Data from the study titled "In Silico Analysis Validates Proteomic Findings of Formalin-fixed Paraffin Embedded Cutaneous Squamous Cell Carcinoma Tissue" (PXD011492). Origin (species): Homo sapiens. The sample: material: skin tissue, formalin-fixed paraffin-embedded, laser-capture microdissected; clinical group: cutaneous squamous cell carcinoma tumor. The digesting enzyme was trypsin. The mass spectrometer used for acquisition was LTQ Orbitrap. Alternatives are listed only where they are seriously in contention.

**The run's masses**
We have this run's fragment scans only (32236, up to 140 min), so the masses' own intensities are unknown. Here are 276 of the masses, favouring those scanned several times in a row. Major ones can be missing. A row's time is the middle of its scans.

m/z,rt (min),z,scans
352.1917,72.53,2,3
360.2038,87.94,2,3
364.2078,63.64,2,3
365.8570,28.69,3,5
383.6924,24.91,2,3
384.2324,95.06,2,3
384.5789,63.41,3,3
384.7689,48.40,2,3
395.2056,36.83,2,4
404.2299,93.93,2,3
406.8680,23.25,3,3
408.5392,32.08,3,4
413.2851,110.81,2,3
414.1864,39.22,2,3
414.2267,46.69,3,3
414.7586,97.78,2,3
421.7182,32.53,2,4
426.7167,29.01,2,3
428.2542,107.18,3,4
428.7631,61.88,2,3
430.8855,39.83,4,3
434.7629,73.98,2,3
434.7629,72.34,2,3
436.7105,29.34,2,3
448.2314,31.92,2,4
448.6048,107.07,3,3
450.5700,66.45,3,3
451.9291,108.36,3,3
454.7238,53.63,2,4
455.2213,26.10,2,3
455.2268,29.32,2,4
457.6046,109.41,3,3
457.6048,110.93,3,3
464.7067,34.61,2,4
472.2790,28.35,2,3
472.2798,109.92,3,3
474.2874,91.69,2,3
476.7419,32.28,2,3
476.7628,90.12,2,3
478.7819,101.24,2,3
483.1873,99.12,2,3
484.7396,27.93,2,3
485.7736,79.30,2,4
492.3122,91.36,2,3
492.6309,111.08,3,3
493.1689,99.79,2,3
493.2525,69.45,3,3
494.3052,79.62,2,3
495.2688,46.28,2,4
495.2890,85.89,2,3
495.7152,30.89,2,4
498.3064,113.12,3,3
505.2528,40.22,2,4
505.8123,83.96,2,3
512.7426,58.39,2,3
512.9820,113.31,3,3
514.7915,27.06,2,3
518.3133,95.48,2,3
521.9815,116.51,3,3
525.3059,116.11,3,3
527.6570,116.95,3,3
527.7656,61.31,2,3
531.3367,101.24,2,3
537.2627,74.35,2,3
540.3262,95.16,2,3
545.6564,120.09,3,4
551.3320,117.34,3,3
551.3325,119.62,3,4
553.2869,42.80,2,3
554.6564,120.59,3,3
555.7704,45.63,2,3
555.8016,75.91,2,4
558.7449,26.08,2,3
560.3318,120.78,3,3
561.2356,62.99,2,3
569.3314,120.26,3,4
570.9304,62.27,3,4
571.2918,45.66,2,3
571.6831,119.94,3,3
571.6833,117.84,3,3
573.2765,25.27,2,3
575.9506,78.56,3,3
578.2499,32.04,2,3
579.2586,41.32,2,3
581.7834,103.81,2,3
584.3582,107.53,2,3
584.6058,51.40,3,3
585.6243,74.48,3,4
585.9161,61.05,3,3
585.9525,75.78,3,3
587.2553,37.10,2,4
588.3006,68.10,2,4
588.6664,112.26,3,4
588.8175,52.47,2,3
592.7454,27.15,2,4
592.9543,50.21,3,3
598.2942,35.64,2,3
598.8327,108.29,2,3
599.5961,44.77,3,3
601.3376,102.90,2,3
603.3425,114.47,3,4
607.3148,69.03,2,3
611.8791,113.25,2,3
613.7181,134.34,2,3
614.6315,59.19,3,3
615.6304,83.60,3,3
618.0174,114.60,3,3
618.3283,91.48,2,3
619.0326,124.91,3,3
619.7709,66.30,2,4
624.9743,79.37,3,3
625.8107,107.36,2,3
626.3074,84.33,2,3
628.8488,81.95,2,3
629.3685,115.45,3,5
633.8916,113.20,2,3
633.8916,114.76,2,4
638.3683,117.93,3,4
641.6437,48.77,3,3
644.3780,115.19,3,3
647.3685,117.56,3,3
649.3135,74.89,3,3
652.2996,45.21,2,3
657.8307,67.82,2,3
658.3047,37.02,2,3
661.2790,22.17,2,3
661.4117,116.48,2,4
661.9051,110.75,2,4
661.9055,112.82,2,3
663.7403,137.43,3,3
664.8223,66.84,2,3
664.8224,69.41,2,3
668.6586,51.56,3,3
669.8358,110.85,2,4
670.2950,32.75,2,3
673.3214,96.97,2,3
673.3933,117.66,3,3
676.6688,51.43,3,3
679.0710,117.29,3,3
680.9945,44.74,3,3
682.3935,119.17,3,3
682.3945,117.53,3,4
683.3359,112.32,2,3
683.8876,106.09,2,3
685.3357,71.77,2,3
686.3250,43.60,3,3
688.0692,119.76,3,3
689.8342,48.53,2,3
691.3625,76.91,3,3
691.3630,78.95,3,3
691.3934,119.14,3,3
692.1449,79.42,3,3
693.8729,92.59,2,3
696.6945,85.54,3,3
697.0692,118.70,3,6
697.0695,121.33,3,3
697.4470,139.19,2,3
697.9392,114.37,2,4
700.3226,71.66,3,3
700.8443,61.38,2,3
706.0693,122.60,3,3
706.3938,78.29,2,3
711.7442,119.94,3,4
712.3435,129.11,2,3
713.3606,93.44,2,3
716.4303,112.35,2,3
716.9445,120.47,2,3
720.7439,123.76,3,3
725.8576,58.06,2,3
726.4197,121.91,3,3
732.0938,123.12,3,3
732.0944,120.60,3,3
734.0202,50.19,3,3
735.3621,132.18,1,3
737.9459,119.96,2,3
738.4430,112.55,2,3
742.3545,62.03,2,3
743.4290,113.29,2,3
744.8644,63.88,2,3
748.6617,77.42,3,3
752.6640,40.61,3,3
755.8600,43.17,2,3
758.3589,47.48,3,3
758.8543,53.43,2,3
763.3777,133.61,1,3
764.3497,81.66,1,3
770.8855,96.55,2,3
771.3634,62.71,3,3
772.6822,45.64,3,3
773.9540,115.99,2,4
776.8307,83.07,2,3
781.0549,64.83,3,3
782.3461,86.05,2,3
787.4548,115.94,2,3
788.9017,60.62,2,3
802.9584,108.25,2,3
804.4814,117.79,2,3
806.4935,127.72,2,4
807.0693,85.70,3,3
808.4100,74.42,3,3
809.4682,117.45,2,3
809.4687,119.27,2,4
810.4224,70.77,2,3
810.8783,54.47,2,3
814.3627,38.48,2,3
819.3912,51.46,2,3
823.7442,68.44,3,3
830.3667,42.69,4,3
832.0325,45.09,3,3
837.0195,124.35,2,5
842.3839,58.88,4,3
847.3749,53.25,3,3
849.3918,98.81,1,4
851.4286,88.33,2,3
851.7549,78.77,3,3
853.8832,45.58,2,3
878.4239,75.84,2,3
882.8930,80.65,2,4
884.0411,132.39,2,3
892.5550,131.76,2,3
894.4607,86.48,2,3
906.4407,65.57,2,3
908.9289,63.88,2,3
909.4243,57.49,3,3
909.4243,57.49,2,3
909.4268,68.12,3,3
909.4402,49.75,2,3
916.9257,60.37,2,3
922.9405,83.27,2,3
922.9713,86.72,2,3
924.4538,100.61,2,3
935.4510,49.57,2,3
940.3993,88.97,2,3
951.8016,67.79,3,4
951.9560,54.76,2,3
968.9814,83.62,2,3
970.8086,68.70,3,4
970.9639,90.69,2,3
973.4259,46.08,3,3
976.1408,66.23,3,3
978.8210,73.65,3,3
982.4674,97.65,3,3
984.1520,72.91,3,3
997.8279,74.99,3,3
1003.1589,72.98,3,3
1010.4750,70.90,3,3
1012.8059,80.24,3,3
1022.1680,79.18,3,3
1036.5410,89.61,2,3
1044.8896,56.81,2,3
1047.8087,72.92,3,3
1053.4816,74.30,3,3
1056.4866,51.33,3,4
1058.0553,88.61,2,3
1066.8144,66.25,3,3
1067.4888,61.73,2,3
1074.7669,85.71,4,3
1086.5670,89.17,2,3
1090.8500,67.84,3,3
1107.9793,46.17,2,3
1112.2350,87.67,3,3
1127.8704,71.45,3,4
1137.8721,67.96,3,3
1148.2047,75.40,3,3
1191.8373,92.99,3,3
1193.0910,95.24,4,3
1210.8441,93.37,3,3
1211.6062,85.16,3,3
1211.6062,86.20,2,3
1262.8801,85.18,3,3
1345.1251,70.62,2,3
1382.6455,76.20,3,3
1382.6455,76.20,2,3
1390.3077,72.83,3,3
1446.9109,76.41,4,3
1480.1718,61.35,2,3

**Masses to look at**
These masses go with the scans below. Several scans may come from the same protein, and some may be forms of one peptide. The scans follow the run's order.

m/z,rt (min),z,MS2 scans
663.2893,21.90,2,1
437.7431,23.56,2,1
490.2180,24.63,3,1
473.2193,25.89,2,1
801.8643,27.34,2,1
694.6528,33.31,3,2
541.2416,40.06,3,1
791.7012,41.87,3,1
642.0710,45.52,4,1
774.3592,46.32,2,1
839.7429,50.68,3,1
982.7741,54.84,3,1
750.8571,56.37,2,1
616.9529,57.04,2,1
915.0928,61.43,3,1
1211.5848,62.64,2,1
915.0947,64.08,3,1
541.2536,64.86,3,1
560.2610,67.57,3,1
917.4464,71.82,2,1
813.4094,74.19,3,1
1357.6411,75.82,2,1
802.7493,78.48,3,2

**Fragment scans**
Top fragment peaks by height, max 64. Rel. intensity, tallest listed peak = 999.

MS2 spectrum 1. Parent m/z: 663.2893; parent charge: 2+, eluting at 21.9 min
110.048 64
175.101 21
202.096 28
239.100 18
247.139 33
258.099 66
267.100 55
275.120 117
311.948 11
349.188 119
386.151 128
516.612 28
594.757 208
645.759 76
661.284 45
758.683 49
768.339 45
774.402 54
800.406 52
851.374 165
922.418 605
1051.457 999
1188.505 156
Annotation: 349.19: y3, 851.37: y8, 922.42: y9, 1051.46: y10, 1188.51: y11, 594.76: y11++, 275.12: b2, 386.15: b3-H2O
Candidates:
1. HHEASTQADSSR [0.90]
Protein: Filaggrin (FLG, P20930)

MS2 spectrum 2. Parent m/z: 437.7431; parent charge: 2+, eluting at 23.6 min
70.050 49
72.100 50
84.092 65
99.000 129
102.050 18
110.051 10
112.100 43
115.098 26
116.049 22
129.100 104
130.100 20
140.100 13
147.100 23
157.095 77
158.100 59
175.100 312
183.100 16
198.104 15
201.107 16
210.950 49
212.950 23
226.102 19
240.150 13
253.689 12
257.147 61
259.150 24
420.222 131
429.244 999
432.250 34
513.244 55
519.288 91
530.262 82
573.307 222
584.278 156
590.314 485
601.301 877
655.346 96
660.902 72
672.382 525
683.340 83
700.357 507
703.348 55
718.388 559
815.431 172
Annotation: 432.25: y4, 519.29: y5, 590.31: y6, 718.39: y7, 530.26: b5, 601.30: b6, 700.36: b7, 573.31: y6-NH3, 513.24: b5-NH3, 584.28: b6-NH3, 683.34: b7-NH3
Candidates:
1. RQASSAVR [0.99]
Protein: Filaggrin (FLG, P20930)

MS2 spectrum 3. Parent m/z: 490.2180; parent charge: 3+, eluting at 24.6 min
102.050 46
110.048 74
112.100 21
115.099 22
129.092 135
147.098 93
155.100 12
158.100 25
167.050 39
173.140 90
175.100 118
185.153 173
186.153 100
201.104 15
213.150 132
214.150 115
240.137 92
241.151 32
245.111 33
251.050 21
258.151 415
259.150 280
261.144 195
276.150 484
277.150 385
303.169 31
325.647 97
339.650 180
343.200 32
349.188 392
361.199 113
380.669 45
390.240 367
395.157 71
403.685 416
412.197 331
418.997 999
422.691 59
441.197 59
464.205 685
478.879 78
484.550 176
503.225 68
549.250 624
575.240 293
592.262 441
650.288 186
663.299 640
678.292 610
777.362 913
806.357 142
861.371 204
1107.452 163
Annotation: 349.19: y3, 464.21: y4, 592.26: y5, 663.30: y6, 412.20: b4, 549.25: b5, 678.29: b6, 339.65: b6++, 806.36: b7, 403.69: b7++, 503.23: b9++, 575.24: y5-NH3, 484.55: prec-NH3+++
Candidates:
1. (-17.03)-QGSRHEQAQDSSR [0.99]
Protein: Filaggrin (FLG, P20930)

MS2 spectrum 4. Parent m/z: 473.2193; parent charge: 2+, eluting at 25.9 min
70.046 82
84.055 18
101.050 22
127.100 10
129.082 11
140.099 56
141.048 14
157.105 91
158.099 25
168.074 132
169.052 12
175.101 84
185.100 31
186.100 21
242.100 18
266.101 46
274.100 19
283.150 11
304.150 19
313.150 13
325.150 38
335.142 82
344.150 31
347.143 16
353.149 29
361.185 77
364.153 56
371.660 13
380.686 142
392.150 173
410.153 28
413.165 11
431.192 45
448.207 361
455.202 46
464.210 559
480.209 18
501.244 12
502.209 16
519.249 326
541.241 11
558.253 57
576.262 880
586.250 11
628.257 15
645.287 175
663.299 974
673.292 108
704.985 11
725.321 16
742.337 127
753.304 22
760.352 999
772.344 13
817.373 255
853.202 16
Annotation: 361.19: y3, 448.21: y4, 519.25: y5, 576.26: y6, 663.30: y7, 760.35: y8, 380.69: y8++, 817.37: y9, 157.11: y1-H2O, 344.15: y3-NH3, 431.19: y4-NH3, 501.24: y5-H2O, 558.25: y6-H2O, 645.29: y7-H2O, 742.34: y8-H2O, 168.07: b2-H2O, 353.15: b4-NH3, 480.21: b6-H2O, 753.30: b9-H2O, 464.21: prec-H2O++, 274.10: SGE internal, 313.15: PSGA internal
Candidates:
1. QGPSGASGER [0.99]
Protein: Collagen alpha-1(I) chain (COL1A1, P02452)

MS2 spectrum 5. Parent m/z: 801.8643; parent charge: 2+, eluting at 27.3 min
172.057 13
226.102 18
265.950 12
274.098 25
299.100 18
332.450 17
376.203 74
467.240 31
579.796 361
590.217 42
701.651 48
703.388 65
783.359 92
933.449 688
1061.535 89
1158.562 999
Annotation: no assignments
Candidates: no confident match

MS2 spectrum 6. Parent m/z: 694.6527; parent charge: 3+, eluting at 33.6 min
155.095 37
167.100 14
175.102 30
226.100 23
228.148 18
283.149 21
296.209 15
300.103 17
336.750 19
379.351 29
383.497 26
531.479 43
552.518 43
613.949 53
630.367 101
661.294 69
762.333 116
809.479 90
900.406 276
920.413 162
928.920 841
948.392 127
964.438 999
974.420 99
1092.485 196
Annotation: 661.29: y6, 762.33: y7, 948.39: y9, 900.41: y17++, 928.92: y18++, 964.44: y19++, 920.41: y18-NH3++
Candidates:
1. GPAGP(+15.99)QGPRGDKGETGEQGDR [0.15]
2. GPAGPQGP(+15.99)RGDKGETGEQGDR [0.15]
The peaks do not settle the modification site.
Protein: Collagen alpha-1(I) chain (COL1A1, P02452), if the peptide is right

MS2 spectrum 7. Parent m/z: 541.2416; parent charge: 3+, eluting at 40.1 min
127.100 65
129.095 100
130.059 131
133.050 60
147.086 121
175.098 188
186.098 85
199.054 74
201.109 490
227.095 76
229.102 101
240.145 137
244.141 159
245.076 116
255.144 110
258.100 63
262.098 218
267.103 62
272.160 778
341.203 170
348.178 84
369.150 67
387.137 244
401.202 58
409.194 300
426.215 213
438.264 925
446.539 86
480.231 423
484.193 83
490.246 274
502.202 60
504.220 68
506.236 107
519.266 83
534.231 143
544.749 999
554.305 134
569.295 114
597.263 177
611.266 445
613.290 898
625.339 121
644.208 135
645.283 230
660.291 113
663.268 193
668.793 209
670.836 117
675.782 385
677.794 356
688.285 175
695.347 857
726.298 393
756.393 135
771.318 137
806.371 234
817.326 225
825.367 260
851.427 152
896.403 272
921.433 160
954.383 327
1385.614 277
Annotation: 201.11: y3++, 645.28: y5, 401.20: y6++, 480.23: y8++, 544.75: y9++, 613.29: y10++, 677.79: y11++, 534.23: b5, 663.27: b6, 611.27: b11++, 675.78: b12++, 255.14: y2-NH3, 668.79: y11-H2O++, 506.24: a5
Candidates:
1. (-17.03)-QGVEHEASRDEEPR [0.99]
Protein: Ly6/PLAUR domain-containing protein 3 (LYPD3, O95274)

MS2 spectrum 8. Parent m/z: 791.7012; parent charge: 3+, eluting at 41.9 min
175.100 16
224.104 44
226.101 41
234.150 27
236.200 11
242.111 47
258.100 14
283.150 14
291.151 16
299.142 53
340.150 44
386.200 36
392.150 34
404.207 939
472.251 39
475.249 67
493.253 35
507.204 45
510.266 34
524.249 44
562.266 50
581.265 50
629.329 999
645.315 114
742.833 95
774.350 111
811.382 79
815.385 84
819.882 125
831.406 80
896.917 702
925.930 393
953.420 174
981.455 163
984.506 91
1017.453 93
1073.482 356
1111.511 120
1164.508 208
Annotation: 404.21: y4, 475.25: y5, 629.33: y7, 815.39: y9, 1073.48: y12, 819.88: y18++, 896.92: y20++, 242.11: b3, 524.25: b6, 581.27: b7, 386.20: y4-H2O, 811.38: y18-NH3++, 224.10: b3-H2O, 774.35: b10-H2O
Candidates:
1. GPSGPQGPGGP(+15.99)P(+15.99)GPKGNSGEPGAP(+15.99)GSK [0.15]
2. GPSGPQGPGGPP(+15.99)GP(+15.99)KGNSGEPGAP(+15.99)GSK [0.15]
3. GPSGPQGP(+15.99)GGPP(+15.99)GPKGNSGEPGAP(+15.99)GSK [0.05]
The peaks do not settle the modification site.
Protein: Collagen alpha-1(I) chain (COL1A1, P02452), if the peptide is right

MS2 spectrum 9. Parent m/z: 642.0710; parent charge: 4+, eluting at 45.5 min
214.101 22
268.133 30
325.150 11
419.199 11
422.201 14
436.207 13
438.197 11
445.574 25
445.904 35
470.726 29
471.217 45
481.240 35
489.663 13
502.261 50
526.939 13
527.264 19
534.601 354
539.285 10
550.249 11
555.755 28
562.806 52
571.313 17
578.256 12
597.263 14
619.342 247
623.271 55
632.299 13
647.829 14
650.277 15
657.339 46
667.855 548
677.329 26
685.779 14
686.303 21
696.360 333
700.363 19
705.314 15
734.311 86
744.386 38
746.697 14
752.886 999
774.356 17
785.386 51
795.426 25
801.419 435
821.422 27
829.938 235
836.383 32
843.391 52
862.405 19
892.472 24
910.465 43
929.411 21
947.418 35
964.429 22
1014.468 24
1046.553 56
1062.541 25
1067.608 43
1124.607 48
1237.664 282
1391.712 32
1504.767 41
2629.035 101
Annotation: no assignments
Candidates: not identified

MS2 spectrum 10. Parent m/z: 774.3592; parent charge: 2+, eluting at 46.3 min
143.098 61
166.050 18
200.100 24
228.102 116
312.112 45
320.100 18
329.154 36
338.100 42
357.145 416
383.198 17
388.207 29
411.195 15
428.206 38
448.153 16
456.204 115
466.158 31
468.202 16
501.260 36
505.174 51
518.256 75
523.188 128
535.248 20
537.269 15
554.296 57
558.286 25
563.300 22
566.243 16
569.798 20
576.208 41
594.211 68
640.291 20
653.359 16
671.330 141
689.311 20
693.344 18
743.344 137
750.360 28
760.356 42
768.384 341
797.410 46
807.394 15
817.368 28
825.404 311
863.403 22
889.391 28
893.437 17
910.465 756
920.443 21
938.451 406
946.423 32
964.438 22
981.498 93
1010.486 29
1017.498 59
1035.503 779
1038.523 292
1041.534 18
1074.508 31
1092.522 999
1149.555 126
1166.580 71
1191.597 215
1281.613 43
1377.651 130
Annotation: no assignments
Candidates: no peptide assigned

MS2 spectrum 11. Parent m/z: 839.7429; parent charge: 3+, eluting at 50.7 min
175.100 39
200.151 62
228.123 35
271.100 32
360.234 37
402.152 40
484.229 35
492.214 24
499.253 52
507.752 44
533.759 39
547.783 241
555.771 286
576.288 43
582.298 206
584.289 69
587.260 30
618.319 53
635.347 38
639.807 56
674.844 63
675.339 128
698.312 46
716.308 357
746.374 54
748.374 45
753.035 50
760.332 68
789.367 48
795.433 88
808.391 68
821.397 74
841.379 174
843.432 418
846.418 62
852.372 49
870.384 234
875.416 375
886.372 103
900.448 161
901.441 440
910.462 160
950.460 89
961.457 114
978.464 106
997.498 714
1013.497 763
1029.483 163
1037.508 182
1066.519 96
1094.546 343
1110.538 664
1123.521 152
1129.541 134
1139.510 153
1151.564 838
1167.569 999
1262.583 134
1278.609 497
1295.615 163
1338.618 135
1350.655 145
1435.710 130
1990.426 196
Annotation: 360.23: y3, 618.32: y5, 675.34: y6, 746.37: y7, 843.43: y8, 900.45: y9, 1013.50: y10, 1110.54: y11, 555.77: y11++, 1167.57: y12, 584.29: y12++, 1295.62: y13, 716.31: b8, 870.38: b10, 484.23: b11++, 1066.52: b12, 533.76: b12++, 1123.52: b13, 1350.66: b15, 950.46: b22++, 1278.61: y13-NH3, 639.81: y13-NH3++, 698.31: b8-H2O, 852.37: b10-H2O
Candidates:
1. GDTGAKGEPGPVGVQGPP(+15.99)GPAGEEGKR [0.40]
2. GDTGAKGEPGPVGVQGP(+15.99)PGPAGEEGKR [0.30]
The peaks do not settle the modification site.
Protein: Collagen alpha-1(I) chain (COL1A1, P02452), if the peptide is right

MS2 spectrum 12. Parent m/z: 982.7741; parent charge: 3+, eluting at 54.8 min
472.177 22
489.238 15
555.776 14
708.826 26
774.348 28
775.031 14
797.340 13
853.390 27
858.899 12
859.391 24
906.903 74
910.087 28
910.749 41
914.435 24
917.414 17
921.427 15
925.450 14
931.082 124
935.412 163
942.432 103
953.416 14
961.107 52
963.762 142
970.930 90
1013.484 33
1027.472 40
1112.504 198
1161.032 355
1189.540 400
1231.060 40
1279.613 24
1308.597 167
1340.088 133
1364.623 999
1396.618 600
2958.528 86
Annotation: 489.24: y5, 859.39: y9, 708.83: y15++, 906.90: y19++, 935.41: y20++, 970.93: y21++, 1027.47: y22++, 1112.50: y24++, 1161.03: y25++, 1189.54: y26++, 1340.09: y29++, 1396.62: y30++, 963.76: y31+++, 1364.62: y30-CH4SO++
Candidates:
1. GPP(+15.99)GPM(+15.99)GPP(+15.99)GLAGPP(+15.99)GESGREGAP(+15.99)GAEGSP(+15.99)GR [0.35]
Protein: Collagen alpha-1(I) chain (COL1A1, P02452), if the peptide is right

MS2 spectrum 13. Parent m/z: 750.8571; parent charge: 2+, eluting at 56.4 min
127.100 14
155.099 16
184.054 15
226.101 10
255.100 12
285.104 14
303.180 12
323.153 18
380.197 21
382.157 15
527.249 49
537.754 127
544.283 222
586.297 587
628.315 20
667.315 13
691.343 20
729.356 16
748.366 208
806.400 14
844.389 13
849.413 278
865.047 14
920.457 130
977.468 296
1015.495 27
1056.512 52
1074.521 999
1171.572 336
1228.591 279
Annotation: no assignments
Candidates: none found

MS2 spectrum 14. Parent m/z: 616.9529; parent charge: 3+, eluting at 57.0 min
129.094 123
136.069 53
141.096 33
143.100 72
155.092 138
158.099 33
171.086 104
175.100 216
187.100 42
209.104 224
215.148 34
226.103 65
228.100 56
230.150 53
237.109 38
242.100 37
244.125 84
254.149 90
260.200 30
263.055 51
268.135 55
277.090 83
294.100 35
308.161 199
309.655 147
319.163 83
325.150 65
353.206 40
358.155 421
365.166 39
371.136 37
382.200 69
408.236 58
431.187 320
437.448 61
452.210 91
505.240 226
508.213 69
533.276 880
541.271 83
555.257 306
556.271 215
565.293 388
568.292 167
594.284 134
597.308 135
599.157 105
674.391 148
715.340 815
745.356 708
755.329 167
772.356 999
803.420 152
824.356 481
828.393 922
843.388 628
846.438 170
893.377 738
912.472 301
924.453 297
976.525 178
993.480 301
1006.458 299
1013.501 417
Annotation: 505.24: y5, 715.34: y7, 772.36: y8, 843.39: y9, 1013.50: y11, 325.15: b4, 893.38: b10, 1006.46: b11, 431.19: y4-NH3, 755.33: y8-NH3, 555.26: y12-NH3++
Candidates:
1. GPP(+15.99)GPM(+15.99)GPP(+15.99)GLAGPP(+15.99)GESGR [0.15]
2. GPP(+15.99)GP(+15.99)MGPP(+15.99)GLAGPP(+15.99)GESGR [0.05]
3. GPP(+15.99)GPMGP(+15.99)P(+15.99)GLAGPP(+15.99)GESGR [0.05]
The peaks do not settle the modification site.
Protein: Collagen alpha-1(I) chain (COL1A1, P02452), if the peptide is right

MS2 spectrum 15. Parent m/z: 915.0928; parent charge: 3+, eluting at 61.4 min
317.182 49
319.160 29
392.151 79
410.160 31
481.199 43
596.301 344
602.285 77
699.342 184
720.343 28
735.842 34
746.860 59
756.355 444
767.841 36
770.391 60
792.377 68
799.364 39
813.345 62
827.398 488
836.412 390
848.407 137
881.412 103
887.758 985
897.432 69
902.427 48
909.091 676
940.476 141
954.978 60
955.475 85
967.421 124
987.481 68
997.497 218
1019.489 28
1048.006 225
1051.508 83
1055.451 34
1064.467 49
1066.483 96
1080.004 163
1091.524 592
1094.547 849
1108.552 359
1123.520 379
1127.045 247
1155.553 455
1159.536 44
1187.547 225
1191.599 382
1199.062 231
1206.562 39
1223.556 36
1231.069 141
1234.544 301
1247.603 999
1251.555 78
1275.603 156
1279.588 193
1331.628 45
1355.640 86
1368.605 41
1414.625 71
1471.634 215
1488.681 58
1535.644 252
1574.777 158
Annotation: 602.29: y6, 699.34: y7, 756.36: y8, 827.40: y9, 940.48: y10, 997.50: y11, 1094.55: y12, 1191.60: y13, 596.30: y13++, 746.86: y16++, 1051.51: y22++, 1080.00: y23++, 1123.52: y24++, 1187.55: y26++, 1231.07: y27++, 1279.59: y28++, 1251.56: b14, 1048.01: y23-CH4SO++, 1091.52: y24-CH4SO++, 1155.55: y26-CH4SO++, 1199.06: y27-CH4SO++, 410.16: b5-NH3, 481.20: b6-NH3, 967.42: b11-NH3, 1064.47: b12-NH3, 1234.54: b14-NH3, 1535.64: b17-NH3, 767.84: b17-H2O++, 1223.56: a14, 909.09: prec-H2O+++
Candidates:
1. QGPSGASGERGPP(+15.99)GPM(+15.99)GPPGLAGPPGESGR [0.50]
2. QGPSGASGERGPP(+15.99)GP(+15.99)MGPPGLAGPPGESGR [0.25]
The peaks do not settle the modification site.
Protein: Collagen alpha-1(I) chain (COL1A1, P02452), if the peptide is right

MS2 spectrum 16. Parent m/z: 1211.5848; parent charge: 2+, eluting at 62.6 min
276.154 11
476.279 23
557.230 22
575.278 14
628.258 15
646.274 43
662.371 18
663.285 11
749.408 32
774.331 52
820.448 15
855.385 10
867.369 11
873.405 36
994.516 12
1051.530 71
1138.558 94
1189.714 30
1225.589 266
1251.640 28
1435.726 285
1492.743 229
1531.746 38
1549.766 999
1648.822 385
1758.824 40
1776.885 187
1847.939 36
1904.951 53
Annotation: 476.28: y4, 662.37: y6, 749.41: y7, 820.45: y8, 994.52: y10, 1051.53: y11, 1138.56: y12, 1225.59: y13, 1435.73: y15, 1492.74: y16, 1549.77: y17, 1648.82: y18, 1776.89: y19, 1847.94: y20, 1904.95: y21, 646.27: b8, 774.33: b9, 873.41: b10, 1531.75: y17-H2O, 557.23: b7-H2O, 628.26: b8-H2O, 855.39: b10-H2O
Candidates:
1. (+57.02)-ASASGSGAQVGGPISSGSSASSVTVTR [0.50]
Protein: Prelamin-A/C (LMNA, P02545), if the peptide is right

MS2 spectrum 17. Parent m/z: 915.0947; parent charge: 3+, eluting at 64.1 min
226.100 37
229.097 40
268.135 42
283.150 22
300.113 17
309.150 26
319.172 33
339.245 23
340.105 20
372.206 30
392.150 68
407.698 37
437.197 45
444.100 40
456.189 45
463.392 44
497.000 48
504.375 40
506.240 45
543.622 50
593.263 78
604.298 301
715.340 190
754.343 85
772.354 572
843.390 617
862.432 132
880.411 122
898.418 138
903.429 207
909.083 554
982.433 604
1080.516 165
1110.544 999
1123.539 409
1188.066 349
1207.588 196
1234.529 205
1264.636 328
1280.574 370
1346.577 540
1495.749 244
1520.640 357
Annotation: 319.17: y3, 715.34: y7, 772.35: y8, 843.39: y9, 1110.54: y12, 1207.59: y13, 604.30: y13++, 1264.64: y14, 880.41: y19++, 1123.54: y24++, 754.34: y8-H2O, 1234.53: b14-NH3, 909.08: prec-H2O+++, 229.10: PM internal, 456.19: P(+15.99)GPMG internal
Candidates:
1. QGPSGASGERGPP(+15.99)GPMGPPGLAGPP(+15.99)GESGR [0.35]
Protein: Collagen alpha-1(I) chain (COL1A1, P02452), if the peptide is right

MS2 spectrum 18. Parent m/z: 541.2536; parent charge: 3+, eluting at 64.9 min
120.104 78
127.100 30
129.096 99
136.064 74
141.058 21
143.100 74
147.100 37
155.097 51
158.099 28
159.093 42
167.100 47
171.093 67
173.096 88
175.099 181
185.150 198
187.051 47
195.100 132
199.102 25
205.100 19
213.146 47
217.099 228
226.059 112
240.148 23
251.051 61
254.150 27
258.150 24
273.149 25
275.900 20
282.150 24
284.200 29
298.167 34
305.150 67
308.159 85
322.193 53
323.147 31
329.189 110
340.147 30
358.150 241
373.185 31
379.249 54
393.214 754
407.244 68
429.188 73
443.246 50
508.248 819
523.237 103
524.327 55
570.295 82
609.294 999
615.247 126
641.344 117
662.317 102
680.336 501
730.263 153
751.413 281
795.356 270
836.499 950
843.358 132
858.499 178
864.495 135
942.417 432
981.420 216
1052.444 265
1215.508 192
Annotation: 322.19: y2, 393.21: y3, 508.25: y4, 609.29: y5, 305.15: y5++, 680.34: y6, 795.36: y7, 981.42: y9, 1052.44: y10, 1215.51: y11, 407.24: b4, 570.30: b5, 641.34: b6, 942.42: b9, 662.32: y6-H2O, 358.15: GHY internal, 429.19: GHYA internal
Candidates:
1. VIGHYAGEDATDAFR [0.99]
Protein: Acyl-CoA 6-desaturase (FADS2, O95864)

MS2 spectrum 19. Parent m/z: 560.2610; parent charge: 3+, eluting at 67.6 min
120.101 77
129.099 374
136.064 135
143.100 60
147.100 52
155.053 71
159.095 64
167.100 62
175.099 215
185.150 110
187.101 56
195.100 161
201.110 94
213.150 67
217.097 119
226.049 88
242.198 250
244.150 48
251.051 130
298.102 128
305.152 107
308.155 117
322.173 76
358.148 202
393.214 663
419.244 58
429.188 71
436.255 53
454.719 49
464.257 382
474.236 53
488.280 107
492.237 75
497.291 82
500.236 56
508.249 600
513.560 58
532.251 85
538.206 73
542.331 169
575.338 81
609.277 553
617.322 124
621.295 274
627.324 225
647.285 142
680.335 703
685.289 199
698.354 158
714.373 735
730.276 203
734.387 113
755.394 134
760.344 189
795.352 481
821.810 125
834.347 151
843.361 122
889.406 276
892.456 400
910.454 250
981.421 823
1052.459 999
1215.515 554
Annotation: 508.25: y4, 305.15: y5++, 680.34: y6, 795.35: y7, 981.42: y9, 1052.46: y10, 1215.52: y11, 464.26: b4, 627.32: b5, 698.35: b6, 755.39: b7, 500.24: b9++, 358.15: GHY internal, 429.19: GHYA internal
Candidates:
1. (+57.02)-VIGHYAGEDATDAFR [0.35]
2. VIGH(+57.02)YAGEDATDAFR [0.35]
The peaks do not settle the modification site.
Protein: Acyl-CoA 6-desaturase (FADS2, O95864), if the peptide is right

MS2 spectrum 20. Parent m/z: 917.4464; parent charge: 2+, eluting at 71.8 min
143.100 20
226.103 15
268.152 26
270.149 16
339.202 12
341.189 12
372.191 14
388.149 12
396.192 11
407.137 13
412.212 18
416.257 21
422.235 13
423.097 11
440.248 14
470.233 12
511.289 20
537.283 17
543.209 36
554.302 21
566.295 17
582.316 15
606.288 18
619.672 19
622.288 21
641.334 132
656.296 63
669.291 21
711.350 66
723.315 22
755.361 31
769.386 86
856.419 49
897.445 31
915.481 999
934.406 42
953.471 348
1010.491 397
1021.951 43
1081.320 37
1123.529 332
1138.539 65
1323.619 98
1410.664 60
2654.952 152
Annotation: 543.21: y5, 656.30: y6, 755.36: y7, 897.45: y9, 1123.53: y11, 1323.62: y13, 339.20: b3, 440.25: b4, 511.29: b5, 582.32: b6, 711.35: b7, 422.24: b4-H2O
Candidates:
1. (+57.02)-LPATAAEPEAAVISNGEH [0.75]
Protein: Hydroxymethylglutaryl-CoA synthase, cytoplasmic (HMGCS1, Q01581), if the peptide is right

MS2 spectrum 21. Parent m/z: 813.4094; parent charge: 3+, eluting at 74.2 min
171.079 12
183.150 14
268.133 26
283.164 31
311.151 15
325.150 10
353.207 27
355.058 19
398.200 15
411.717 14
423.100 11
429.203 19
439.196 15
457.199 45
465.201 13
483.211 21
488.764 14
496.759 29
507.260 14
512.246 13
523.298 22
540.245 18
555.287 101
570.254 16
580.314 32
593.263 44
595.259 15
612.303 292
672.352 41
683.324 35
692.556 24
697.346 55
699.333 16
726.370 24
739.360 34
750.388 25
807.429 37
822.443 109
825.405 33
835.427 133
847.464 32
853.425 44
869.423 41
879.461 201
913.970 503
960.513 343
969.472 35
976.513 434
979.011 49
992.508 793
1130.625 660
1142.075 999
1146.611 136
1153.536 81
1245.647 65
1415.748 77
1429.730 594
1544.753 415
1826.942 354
Annotation: 555.29: y5, 612.30: y6, 822.44: y8, 879.46: y9, 976.51: y10, 488.76: y10++, 1146.61: y12, 268.13: b3, 325.15: b4, 483.21: b6, 540.25: b7, 1826.94: b21, 913.97: b21++, 465.20: b6-H2O, 593.26: b8-H2O, 512.25: a7, 807.43: prec-H2O+++, 398.20: PGKD internal, 457.20: P(+15.99)GSAGA internal
Candidates:
1. GPP(+15.99)GSAGAPGKDGLNGLPGPIGPP(+15.99)GP(+15.99)R [0.15]
2. GPP(+15.99)GSAGAPGKDGLNGLPGPIGP(+15.99)P(+15.99)GPR [0.15]
The peaks do not settle the modification site.
Protein: Collagen alpha-1(I) chain (COL1A1, P02452), if the peptide is right

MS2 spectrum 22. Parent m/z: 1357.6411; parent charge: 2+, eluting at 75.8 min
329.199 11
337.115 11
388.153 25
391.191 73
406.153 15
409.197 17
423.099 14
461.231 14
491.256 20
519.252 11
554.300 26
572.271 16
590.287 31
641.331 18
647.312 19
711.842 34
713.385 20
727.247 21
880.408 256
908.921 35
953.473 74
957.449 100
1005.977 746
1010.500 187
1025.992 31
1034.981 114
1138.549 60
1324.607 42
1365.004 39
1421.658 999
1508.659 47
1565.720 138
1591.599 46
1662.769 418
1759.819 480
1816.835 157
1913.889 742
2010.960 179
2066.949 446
Annotation: 554.30: y6, 641.33: y7, 953.47: y11, 1010.50: y12, 1138.55: y13, 1324.61: y15, 1421.66: y16, 1565.72: y18, 1662.77: y19, 1759.82: y20, 880.41: y20++, 1816.84: y21, 908.92: y21++, 1913.89: y22, 957.45: y22++, 2010.96: y23, 1005.98: y23++, 519.25: b5, 647.31: b6, 388.15: b4-H2O, 491.26: a5
Candidates:
1. (+57.02)-GFSGLQGPPGPPGSPGEQGPSGASGPAGPR [0.60]
Protein: Collagen alpha-1(I) chain (COL1A1, P02452), if the peptide is right

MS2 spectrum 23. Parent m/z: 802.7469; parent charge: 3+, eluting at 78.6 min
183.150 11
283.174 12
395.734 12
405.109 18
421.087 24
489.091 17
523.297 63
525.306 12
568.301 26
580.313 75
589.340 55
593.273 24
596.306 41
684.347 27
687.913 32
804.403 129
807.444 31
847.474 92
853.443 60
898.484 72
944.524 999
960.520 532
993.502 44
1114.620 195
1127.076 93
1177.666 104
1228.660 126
Annotation: 523.30: y5, 580.31: y6, 395.73: y8++, 847.47: y9, 944.52: y10, 1114.62: y12, 1228.66: y13, 898.48: y19++, 593.27: b8-H2O, 283.17: PGK internal, 568.30: PGKDGL internal
Candidates:
1. GPP(+15.99)GSAGAPGKDGLNGLPGPIGPPGPR [0.35]
Protein: Collagen alpha-1(I) chain (COL1A1, P02452), if the peptide is right

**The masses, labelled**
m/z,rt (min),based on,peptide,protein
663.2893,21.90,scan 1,HHEASTQADSSR,FLG
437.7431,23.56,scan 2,RQASSAVR,FLG
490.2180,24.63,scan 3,(-17.03)-QGSRHEQAQDSSR,FLG
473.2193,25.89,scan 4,QGPSGASGER,COL1A1
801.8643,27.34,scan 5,unlabelled,-
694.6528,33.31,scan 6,GPAGP(+15.99)QGPRGDKGETGEQGDR (only a guess),"COL1A1, if the peptide is right"
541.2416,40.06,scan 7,(-17.03)-QGVEHEASRDEEPR,LYPD3
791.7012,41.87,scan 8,GPSGPQGPGGP(+15.99)P(+15.99)GPKGNSGEPGAP(+15.99)GSK (only a guess),"COL1A1, if the peptide is right"
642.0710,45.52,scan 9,unlabelled,-
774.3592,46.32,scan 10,unlabelled,-
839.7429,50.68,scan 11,GDTGAKGEPGPVGVQGPP(+15.99)GPAGEEGKR (only a guess),"COL1A1, if the peptide is right"
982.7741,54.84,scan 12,GPP(+15.99)GPM(+15.99)GPP(+15.99)GLAGPP(+15.99)GESGREGAP(+15.99)GAEGSP(+15.99)GR (only a guess),"COL1A1, if the peptide is right"
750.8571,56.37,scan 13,unlabelled,-
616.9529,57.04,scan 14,GPP(+15.99)GPM(+15.99)GPP(+15.99)GLAGPP(+15.99)GESGR (only a guess),"COL1A1, if the peptide is right"
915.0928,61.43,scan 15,QGPSGASGERGPP(+15.99)GPM(+15.99)GPPGLAGPPGESGR (only a guess),"COL1A1, if the peptide is right"
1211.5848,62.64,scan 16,(+57.02)-ASASGSGAQVGGPISSGSSASSVTVTR (only a guess),"LMNA, if the peptide is right"
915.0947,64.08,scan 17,QGPSGASGERGPP(+15.99)GPMGPPGLAGPP(+15.99)GESGR (only a guess),"COL1A1, if the peptide is right"
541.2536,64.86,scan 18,VIGHYAGEDATDAFR,FADS2
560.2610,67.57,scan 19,(+57.02)-VIGHYAGEDATDAFR (only a guess),"FADS2, if the peptide is right"
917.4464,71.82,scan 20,(+57.02)-LPATAAEPEAAVISNGEH (uncertain),"HMGCS1, if the peptide is right"
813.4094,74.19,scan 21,GPP(+15.99)GSAGAPGKDGLNGLPGPIGPP(+15.99)GP(+15.99)R (only a guess),"COL1A1, if the peptide is right"
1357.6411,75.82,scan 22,(+57.02)-GFSGLQGPPGPPGSPGEQGPSGASGPAGPR (uncertain),"COL1A1, if the peptide is right"
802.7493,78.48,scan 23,GPP(+15.99)GSAGAPGKDGLNGLPGPIGPPGPR (only a guess),"COL1A1, if the peptide is right"

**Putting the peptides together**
- Scans 1, 2 and 3: 3 peptides of Filaggrin (FLG, P20930). These scans cover residues 1052-1059, 2763-2775 and 3506-3517 of its 4061 residues.